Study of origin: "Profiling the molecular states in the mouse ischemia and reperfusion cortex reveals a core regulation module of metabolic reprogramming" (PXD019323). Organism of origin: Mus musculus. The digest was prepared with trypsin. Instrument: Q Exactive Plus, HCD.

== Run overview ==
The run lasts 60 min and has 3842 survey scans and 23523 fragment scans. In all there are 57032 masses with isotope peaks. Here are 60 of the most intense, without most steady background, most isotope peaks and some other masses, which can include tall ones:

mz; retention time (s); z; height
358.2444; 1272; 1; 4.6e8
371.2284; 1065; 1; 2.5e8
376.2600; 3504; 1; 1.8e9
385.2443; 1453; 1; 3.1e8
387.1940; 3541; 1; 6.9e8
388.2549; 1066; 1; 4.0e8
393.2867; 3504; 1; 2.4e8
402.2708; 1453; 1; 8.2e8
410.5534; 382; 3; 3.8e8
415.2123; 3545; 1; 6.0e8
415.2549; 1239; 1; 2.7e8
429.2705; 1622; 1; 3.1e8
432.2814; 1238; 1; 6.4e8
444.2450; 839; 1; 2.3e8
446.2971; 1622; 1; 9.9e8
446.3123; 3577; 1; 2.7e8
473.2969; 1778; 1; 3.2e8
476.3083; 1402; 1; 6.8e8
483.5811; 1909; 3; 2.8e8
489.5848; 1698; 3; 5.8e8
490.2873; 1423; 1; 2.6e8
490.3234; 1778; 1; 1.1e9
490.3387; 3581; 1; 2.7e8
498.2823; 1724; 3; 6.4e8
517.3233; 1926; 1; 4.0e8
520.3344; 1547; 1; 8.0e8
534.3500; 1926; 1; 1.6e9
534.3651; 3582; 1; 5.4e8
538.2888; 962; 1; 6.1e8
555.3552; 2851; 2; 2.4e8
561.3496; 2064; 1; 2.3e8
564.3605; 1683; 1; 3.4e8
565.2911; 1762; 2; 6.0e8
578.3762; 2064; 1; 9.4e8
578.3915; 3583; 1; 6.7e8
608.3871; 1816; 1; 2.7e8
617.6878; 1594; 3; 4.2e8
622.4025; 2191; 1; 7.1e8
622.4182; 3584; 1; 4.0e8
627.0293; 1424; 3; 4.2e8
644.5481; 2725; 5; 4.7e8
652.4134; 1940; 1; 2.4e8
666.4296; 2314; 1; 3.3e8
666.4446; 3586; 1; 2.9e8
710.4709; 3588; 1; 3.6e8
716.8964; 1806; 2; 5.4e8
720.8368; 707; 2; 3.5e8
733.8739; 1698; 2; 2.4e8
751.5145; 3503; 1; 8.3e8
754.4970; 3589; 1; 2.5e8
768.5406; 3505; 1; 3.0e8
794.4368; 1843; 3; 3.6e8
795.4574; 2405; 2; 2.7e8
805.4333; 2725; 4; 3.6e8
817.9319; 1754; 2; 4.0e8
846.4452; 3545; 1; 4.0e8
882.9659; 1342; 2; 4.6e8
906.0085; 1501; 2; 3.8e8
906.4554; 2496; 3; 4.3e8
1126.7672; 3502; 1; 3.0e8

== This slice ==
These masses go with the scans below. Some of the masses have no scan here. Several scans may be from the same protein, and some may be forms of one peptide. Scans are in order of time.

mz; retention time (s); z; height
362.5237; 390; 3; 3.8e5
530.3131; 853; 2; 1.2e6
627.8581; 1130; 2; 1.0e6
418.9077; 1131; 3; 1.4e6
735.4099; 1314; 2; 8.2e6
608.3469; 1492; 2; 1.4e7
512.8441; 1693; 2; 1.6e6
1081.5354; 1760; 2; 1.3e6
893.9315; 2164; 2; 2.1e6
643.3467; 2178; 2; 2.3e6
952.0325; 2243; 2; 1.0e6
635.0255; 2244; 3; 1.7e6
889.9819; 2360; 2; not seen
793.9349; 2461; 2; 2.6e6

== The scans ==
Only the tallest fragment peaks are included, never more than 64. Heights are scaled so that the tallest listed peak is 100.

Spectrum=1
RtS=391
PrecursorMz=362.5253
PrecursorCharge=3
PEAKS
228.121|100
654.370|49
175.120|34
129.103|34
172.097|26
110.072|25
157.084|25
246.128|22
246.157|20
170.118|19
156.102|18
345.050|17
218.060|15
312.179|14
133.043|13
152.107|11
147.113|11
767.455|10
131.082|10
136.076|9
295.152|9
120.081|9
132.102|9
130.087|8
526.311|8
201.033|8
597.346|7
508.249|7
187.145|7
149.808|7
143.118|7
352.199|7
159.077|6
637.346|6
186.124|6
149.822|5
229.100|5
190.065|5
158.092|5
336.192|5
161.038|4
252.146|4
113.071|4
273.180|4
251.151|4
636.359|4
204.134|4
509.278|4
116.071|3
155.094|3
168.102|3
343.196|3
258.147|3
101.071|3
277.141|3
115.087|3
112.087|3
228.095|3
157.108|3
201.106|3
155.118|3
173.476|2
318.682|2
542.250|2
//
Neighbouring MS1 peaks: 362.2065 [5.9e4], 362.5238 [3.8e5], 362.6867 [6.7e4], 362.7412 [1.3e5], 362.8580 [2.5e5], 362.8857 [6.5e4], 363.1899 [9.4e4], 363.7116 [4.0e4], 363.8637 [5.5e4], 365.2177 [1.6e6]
Marked peaks: 175.120 [y1], 312.179 [y2], 526.311 [y3], 597.346 [y4], 654.370 [y5], 767.455 [y6], 159.077 [b2], 157.108 [y1-H2O], 158.092 [y1-NH3], 295.152 [y2-NH3], 637.346 [y5-NH3], 131.082 [a2], 343.196 [GAK(+86.04) internal], 110.072 [imm H], 112.087 [imm R-NH3], 133.043 [imm C(cam)]
Best candidate: TGC(+57.02)IGAK(+86.04)HR
ID confidence: 90%

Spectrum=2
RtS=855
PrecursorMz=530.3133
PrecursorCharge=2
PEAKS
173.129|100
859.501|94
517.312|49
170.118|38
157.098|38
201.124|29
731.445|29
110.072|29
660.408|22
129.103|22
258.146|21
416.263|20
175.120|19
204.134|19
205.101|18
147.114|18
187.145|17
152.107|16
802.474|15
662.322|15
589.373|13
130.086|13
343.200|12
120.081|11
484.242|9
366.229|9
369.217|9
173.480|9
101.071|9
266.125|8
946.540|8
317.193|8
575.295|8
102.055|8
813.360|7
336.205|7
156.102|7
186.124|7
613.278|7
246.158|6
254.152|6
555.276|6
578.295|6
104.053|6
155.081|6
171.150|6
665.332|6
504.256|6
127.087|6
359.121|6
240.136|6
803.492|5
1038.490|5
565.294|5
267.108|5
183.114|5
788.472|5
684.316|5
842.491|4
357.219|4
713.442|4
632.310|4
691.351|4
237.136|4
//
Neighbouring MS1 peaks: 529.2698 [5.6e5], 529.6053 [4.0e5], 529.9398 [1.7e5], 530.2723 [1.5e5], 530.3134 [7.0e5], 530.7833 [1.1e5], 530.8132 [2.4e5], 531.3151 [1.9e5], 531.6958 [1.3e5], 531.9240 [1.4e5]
Marked peaks: 175.120 [y1], 246.158 [y2], 317.193 [y3], 416.263 [y4], 517.312 [y5], 731.445 [y6], 366.229 [y6^2], 802.474 [y7], 859.501 [y8], 201.124 [b2], 258.146 [b3], 713.442 [y6-H2O], 357.219 [y6-H2O^2], 183.114 [b2-H2O], 240.136 [b3-H2O], 173.129 [a2], 343.200 [GAK(+86.04) internal]
Best candidate: SLGAK(+86.04)TVAAR
ID confidence: 90%

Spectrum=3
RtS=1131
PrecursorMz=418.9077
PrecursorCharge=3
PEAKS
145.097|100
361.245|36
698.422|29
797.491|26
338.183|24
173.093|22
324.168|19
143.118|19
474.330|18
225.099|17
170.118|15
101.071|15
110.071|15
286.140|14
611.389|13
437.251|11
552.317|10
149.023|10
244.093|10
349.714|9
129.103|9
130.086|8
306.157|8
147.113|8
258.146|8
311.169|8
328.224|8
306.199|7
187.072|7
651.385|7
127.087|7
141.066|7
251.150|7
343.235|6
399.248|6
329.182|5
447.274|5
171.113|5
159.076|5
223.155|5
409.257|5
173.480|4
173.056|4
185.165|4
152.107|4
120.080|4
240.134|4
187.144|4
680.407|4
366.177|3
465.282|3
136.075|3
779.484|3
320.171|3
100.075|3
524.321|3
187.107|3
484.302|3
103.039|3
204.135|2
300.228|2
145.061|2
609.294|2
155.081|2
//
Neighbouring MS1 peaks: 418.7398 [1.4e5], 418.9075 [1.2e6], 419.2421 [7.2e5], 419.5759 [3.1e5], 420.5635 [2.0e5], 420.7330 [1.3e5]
Marked peaks: 147.113 [y1], 361.245 [y2], 474.330 [y3], 611.389 [y4], 306.199 [y4^2], 698.422 [y5], 349.714 [y5^2], 797.491 [y6], 399.248 [y6^2], 484.302 [y8^2], 173.093 [b2], 129.103 [y1-H2O], 130.086 [y1-NH3], 343.235 [y2-H2O], 680.407 [y5-H2O], 779.484 [y6-H2O], 447.274 [y7-NH3^2], 155.081 [b2-H2O], 145.097 [a2], 143.118 [GI-CO internal], 145.061 [DG-CO internal], 159.076 [AD-CO internal], 171.113 [GI internal], 173.056 [DG internal], 187.072 [AD internal], 187.107 [VS internal], 223.155 [HL-CO internal], 225.099 [SH internal], 244.093 [ADG internal], 251.150 [HL internal], 286.140 [DGI internal], 300.228 [LK(+86.04)-CO internal], 306.157 [VSH-H2O internal], 320.171 [SHL-H2O internal], 324.168 [VSH internal], 328.224 [LK(+86.04) internal], 338.183 [SHL internal], 437.251 [IVSH internal], 465.282 [HLK(+86.04) internal], 552.317 [SHLK(+86.04) internal], 110.071 [imm H]
Best candidate: TADGIVSHLK(+86.04)K
ID confidence: 90%

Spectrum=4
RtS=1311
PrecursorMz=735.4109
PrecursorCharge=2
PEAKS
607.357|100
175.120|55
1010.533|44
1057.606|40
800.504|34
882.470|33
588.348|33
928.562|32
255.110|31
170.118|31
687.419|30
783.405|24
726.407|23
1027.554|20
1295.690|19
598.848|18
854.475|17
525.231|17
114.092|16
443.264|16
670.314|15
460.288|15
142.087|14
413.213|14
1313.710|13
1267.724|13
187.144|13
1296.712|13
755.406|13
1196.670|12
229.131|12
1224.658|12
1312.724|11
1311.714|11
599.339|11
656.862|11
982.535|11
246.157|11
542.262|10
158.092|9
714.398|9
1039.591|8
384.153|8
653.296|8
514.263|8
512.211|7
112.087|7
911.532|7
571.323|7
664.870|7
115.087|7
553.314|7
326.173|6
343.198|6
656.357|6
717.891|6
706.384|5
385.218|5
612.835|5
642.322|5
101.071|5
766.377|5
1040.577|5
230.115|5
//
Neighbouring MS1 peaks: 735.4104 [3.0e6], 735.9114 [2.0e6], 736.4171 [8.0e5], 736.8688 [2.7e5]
Marked peaks: 175.120 [y1], 460.288 [y3], 588.348 [y4], 687.419 [y5], 1057.606 [y8], 607.357 [y9^2], 783.405 [b6], 882.470 [b7], 1010.533 [b8], 1295.690 [b10], 158.092 [y1-NH3], 443.264 [y3-NH3], 571.323 [y4-NH3], 1039.591 [y8-H2O], 1040.577 [y8-NH3], 1196.670 [y9-NH3], 598.848 [y9-NH3^2], 766.377 [b6-NH3], 101.071 [a1], 229.131 [a2], 726.407 [precursor-H2O^2], 112.087 [imm R-NH3]
Best candidate: QQRLQEVQAK(+86.04)R
ID confidence: 75%
Other possibilities: QQRLQEVQK(+86.04)AR [10%]
Two adjacent residues could be the other way round.

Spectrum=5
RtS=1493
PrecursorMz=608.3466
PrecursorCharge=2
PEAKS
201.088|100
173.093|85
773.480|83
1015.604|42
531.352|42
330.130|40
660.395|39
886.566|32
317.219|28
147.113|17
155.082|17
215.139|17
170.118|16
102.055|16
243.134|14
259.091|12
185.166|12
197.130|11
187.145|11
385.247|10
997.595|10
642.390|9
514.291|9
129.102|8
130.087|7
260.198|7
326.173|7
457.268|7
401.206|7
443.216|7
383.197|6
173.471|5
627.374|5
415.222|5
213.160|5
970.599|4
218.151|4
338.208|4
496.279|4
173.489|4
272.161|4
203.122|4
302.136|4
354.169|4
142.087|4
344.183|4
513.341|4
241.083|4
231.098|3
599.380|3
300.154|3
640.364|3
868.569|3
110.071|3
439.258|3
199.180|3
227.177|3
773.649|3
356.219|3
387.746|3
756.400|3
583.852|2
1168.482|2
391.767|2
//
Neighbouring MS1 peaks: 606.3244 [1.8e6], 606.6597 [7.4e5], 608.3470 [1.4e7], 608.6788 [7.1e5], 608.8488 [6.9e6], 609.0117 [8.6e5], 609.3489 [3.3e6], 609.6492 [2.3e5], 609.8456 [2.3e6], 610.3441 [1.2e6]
Marked peaks: 147.113 [y1], 260.198 [y2], 317.219 [y3], 531.352 [y4], 660.395 [y5], 773.480 [y6], 886.566 [y7], 1015.604 [y8], 201.088 [b2], 330.130 [b3], 443.216 [b4], 129.102 [y1-H2O], 130.087 [y1-NH3], 513.341 [y4-H2O], 642.390 [y5-H2O], 997.595 [y8-H2O], 173.093 [a2], 302.136 [a3], 415.222 [a4], 199.180 [IL-CO internal], 215.139 [EI-CO internal], 227.177 [IL internal], 231.098 [EE-CO internal], 241.083 [EE-H2O internal], 243.134 [EI internal], 259.091 [EE internal], 272.161 [K(+86.04)G internal], 326.173 [EK(+86.04)-H2O internal], 338.208 [EIL-H2O internal], 344.183 [EK(+86.04) internal], 356.219 [EIL internal], 383.197 [EK(+86.04)G-H2O internal], 385.247 [K(+86.04)GL internal], 401.206 [EK(+86.04)G internal], 439.258 [LEK(+86.04)-H2O internal], 457.268 [LEK(+86.04) internal], 514.291 [LEK(+86.04)G internal], 102.055 [imm E]
Best candidate: AEEILEK(+86.04)GLK
ID confidence: 90%

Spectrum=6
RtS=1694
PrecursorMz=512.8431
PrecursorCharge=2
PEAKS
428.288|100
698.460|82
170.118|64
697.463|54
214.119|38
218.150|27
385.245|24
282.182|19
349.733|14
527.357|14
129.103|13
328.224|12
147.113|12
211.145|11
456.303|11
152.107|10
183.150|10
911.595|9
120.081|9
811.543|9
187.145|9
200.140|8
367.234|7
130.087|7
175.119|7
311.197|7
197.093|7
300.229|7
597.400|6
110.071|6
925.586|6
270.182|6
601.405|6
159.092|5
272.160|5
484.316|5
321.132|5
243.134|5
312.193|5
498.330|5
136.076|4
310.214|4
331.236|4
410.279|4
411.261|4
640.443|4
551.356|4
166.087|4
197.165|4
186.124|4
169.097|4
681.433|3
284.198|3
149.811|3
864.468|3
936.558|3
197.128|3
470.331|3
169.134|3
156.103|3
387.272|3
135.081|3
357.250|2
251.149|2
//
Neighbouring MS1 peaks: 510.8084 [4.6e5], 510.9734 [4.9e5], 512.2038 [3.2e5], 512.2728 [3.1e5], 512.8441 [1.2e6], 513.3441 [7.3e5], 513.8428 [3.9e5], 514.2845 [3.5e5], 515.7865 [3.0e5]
Marked peaks: 147.113 [y1], 218.150 [y2], 331.236 [y3], 428.288 [y4], 527.357 [y5], 640.443 [y6], 697.463 [y7], 911.595 [y8], 456.303 [y8^2], 328.224 [b2], 385.245 [b3], 498.330 [b4], 597.400 [b5], 129.103 [y1-H2O], 130.087 [y1-NH3], 200.140 [y2-H2O], 410.279 [y4-H2O], 411.261 [y4-NH3], 310.214 [b2-H2O], 311.197 [b2-NH3], 367.234 [b3-H2O], 300.229 [a2], 357.250 [a3], 169.134 [VP-CO internal], 183.150 [PL-CO internal], 197.128 [VP internal], 211.145 [PL internal], 270.182 [GIV internal], 272.160 [K(+86.04)G internal], 282.182 [PLA internal], 484.316 [K(+86.04)GIV internal]
Best candidate: LK(+86.04)GIVPLAK
ID confidence: 90%

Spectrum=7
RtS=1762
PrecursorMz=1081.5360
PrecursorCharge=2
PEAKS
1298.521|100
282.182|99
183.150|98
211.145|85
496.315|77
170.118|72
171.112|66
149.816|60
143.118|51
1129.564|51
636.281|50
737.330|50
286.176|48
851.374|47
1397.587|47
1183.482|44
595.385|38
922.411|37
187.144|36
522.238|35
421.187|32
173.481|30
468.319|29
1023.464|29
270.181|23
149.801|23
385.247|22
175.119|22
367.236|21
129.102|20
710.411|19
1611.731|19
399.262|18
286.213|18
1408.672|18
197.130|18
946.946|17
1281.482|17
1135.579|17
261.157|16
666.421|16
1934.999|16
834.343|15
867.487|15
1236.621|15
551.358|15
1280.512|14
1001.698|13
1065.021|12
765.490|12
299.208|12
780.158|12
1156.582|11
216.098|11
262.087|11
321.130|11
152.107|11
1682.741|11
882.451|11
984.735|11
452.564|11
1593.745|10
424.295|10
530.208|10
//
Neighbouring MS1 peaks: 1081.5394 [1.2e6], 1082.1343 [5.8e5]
Marked peaks: 261.157 [y2], 421.187 [y3], 522.238 [y4], 636.281 [y5], 737.330 [y6], 851.374 [y7], 922.411 [y8], 1023.464 [y9], 1183.482 [y10], 1298.521 [y11], 1397.587 [y12], 1611.731 [y13], 1682.741 [y14], 946.946 [y16^2], 171.112 [b2], 270.181 [b3], 367.236 [b4], 551.358 [b6], 765.490 [b7], 129.102 [y1-H2O], 834.343 [y7-NH3], 1280.512 [y11-H2O], 1281.482 [y11-NH3], 143.118 [a2], 183.150 [PL-CO internal], 197.130 [VP internal], 211.145 [PL internal], 216.098 [NT internal], 262.087 [C(+57.02)T internal], 282.182 [PLA internal], 286.176 [AK(+86.04) internal], 385.247 [AK(+86.04)V internal], 399.262 [LAK(+86.04) internal], 496.315 [PLAK(+86.04) internal], 595.385 [PLAK(+86.04)V internal], 710.411 [PLAK(+86.04)VD internal]
Best candidate: GIVPLAK(+86.04)VDC(+57.02)TANTNTC(+57.02)NK
ID confidence: 90%

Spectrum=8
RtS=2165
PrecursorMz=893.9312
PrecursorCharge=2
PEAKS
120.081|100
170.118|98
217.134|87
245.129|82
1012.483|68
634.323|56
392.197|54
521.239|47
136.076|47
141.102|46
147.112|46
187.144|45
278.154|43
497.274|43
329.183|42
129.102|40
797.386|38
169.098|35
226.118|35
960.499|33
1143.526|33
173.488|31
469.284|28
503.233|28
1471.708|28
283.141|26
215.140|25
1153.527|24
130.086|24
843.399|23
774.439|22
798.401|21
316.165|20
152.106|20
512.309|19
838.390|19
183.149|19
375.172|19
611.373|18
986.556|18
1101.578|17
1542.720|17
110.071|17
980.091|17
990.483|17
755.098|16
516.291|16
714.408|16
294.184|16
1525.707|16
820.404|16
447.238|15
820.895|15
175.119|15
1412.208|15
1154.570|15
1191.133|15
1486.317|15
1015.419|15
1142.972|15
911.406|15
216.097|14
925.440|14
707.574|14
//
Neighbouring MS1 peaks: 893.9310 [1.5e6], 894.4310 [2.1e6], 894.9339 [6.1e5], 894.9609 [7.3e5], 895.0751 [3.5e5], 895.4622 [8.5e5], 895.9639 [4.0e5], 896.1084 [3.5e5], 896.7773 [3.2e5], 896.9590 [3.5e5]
Marked peaks: 147.112 [y1], 278.154 [y2], 392.197 [y3], 521.239 [y4], 634.323 [y5], 797.386 [y6], 925.440 [y7], 1012.483 [y8], 1143.526 [y9], 1471.708 [y12], 1542.720 [y13], 820.404 [y14^2], 245.129 [b2], 316.165 [b3], 990.483 [b9], 1153.527 [b10], 129.102 [y1-H2O], 130.086 [y1-NH3], 375.172 [y3-NH3], 503.233 [y4-H2O], 1525.707 [y13-NH3], 217.134 [a2], 141.102 [PA-CO internal], 169.098 [PA internal], 216.097 [SQ internal], 226.118 [PAG internal], 283.141 [PAGG internal], 329.183 [GGK(+86.04) internal], 497.274 [PAGGK(+86.04) internal], 120.081 [imm F], 136.076 [imm Y]
Best candidate: FPAGGK(+86.04)MSQYLENMK
ID confidence: 85%
Other possibilities: something unlisted [15%]

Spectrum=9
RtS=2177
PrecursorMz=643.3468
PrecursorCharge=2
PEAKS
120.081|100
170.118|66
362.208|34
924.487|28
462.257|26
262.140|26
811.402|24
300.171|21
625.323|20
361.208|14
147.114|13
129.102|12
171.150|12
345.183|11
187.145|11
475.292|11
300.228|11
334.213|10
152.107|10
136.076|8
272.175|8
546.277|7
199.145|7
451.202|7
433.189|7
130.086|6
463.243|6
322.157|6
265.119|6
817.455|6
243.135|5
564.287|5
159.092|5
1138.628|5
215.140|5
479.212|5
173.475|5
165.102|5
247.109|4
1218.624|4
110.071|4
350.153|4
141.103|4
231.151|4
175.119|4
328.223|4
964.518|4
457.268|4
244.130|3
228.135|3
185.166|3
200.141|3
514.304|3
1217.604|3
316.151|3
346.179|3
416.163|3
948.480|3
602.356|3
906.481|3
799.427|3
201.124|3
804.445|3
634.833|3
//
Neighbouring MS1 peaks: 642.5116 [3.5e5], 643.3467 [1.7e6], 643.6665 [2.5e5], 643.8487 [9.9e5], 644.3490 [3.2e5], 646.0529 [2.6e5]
Marked peaks: 147.114 [y1], 262.140 [y2], 361.208 [y3], 462.257 [y4], 625.323 [y5], 811.402 [y6], 924.487 [y7], 1138.628 [y8], 362.208 [b2], 475.292 [b3], 463.243 [b6^2], 129.102 [y1-H2O], 130.086 [y1-NH3], 244.130 [y2-H2O], 906.481 [y7-H2O], 345.183 [b2-NH3], 334.213 [a2], 634.833 [precursor-NH3^2], 201.124 [TV internal], 247.109 [YT-H2O internal], 265.119 [YT internal], 272.175 [LW-CO internal], 300.171 [LW internal], 300.228 [K(+86.04)L-CO internal], 316.151 [TVD internal], 322.157 [WY-CO internal], 328.223 [K(+86.04)L internal], 350.153 [WY internal], 433.189 [WYT-H2O internal], 451.202 [WYT internal], 479.212 [YTVD internal], 514.304 [K(+86.04)LW internal], 564.287 [LWYT internal], 120.081 [imm F], 136.076 [imm Y], 159.092 [imm W]
Best candidate: FK(+86.04)LWYTVDK
ID confidence: 90%

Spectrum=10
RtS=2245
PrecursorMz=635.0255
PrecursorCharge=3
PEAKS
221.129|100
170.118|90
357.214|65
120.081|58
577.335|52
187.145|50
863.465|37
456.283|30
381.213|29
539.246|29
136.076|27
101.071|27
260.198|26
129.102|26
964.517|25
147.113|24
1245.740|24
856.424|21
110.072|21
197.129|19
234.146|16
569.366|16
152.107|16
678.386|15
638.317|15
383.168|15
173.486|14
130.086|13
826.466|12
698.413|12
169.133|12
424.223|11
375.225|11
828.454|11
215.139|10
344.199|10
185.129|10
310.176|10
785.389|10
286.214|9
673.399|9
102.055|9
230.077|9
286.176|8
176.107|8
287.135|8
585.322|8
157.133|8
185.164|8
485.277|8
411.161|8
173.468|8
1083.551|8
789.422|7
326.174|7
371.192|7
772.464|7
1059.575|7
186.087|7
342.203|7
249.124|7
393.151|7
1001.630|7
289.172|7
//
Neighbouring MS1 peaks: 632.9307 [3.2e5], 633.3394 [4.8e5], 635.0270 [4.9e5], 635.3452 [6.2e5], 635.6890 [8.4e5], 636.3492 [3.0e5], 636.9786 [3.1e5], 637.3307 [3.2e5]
Marked peaks: 147.113 [y1], 234.146 [y2], 381.213 [y3], 577.335 [y5], 289.172 [y5^2], 678.386 [y6], 863.465 [y8], 964.517 [y9], 357.214 [b3], 456.283 [b4], 569.366 [b5], 698.413 [b6], 826.466 [b7], 129.102 [y1-H2O], 130.086 [y1-NH3], 789.422 [y7-NH3], 1059.575 [y10-H2O], 287.135 [TGQ internal], 342.203 [VLE internal], 344.199 [PVF internal], 371.192 [LEQ internal], 101.071 [imm Q], 102.055 [imm E], 120.081 [imm F]
Best candidate: AAK(+86.04)VLEQLTGQTPVFSK
ID confidence: 90%

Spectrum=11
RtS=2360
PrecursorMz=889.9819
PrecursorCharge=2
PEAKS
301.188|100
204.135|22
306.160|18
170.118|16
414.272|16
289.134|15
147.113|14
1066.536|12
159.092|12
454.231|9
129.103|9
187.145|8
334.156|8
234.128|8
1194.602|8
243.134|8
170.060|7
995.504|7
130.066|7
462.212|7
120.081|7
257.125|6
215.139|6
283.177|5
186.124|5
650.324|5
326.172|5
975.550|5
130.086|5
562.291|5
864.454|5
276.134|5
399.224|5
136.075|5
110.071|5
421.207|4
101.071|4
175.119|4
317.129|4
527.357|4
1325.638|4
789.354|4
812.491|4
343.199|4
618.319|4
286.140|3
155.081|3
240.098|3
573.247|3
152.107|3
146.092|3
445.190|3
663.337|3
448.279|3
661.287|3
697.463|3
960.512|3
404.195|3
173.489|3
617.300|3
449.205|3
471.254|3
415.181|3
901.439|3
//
Marked peaks: 147.113 [y1], 204.135 [y2], 301.188 [y3], 414.272 [y4], 527.357 [y5], 697.463 [y7], 812.491 [y8], 975.550 [y9], 334.156 [b2], 462.212 [b3], 129.103 [y1-H2O], 130.086 [y1-NH3], 186.124 [y2-H2O], 283.177 [y3-H2O], 445.190 [b3-NH3], 573.247 [b4-NH3], 306.160 [a2], 155.081 [PG internal], 257.125 [QQ internal], 276.134 [FQ internal], 286.140 [DGI internal], 343.199 [QK(+86.04) internal], 399.224 [DGII internal], 404.195 [FQQ internal], 449.205 [YDGI internal], 471.254 [QQK(+86.04) internal], 101.071 [imm Q], 120.081 [imm F], 136.075 [imm Y], 159.092 [imm W]
Best candidate: WFQQK(+86.04)YDGIILPGK
ID confidence: 90%

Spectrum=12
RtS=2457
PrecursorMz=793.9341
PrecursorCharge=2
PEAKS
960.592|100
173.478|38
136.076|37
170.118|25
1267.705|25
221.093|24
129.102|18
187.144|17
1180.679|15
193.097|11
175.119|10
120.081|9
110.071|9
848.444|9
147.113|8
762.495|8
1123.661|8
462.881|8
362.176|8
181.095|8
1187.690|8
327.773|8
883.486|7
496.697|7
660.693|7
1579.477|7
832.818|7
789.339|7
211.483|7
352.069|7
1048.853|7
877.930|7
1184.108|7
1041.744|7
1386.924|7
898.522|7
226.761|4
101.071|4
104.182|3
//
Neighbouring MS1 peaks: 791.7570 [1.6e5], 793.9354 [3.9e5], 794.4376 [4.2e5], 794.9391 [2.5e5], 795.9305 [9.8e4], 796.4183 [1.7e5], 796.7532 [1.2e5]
Marked peaks: 175.119 [y1], 762.495 [y5], 960.592 [y7], 1123.661 [y8], 1180.679 [y9], 1267.705 [y10], 221.093 [b2], 193.097 [a2], 362.176 [YPT internal], 120.081 [imm F], 136.076 [imm Y]
Best candidate: YGVSGYPTLK(+86.04)IFR
ID confidence: 85%
Other possibilities: something unlisted [15%]

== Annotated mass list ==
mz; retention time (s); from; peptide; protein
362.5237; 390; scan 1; TGC(+57.02)IGAK(+86.04)HR; Rpl11
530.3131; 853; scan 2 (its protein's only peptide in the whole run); SLGAK(+86.04)TVAAR; Sdsl (rests on one peptide)
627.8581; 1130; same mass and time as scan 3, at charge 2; TADGIVSHLK(+86.04)K; Pdia3
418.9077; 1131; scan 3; TADGIVSHLK(+86.04)K; Pdia3
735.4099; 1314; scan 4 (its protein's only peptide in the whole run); QQRLQEVQAK(+86.04)R (uncertain); Kif26a, if the peptide is right (rests on one peptide)
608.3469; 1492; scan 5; AEEILEK(+86.04)GLK; Rpl11
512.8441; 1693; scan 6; LK(+86.04)GIVPLAK; Pdia3
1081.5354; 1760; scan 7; GIVPLAK(+86.04)VDC(+57.02)TANTNTC(+57.02)NK; Pdia3
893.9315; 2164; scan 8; FPAGGK(+86.04)MSQYLENMK; Cyb5r3
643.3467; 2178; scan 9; FK(+86.04)LWYTVDK; Cyb5r3
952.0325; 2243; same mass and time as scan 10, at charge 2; AAK(+86.04)VLEQLTGQTPVFSK; Rpl11
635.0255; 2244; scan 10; AAK(+86.04)VLEQLTGQTPVFSK; Rpl11
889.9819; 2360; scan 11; WFQQK(+86.04)YDGIILPGK; Rpl11
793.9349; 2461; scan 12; YGVSGYPTLK(+86.04)IFR; Pdia3

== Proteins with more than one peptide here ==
- Scans 1, 5, 10 and 11: 4 peptides of Large ribosomal subunit protein uL5 (Rpl11, Q9CXW4). These scans cover residues 36-52, 79-88, 148-156 and 165-178 of its 178 residues.
- Scans 3, 6, 7 and 12: 4 peptides of Protein disulfide-isomerase A3 (Pdia3, P27773). These scans cover residues 74-107 and 120-130 of its 505 residues.
- Scans 8 and 9: 2 peptides of NADH-cytochrome b5 reductase 3 (Cyb5r3, Q9DCN2). These scans cover residues 121-135 and 233-241 of its 301 residues.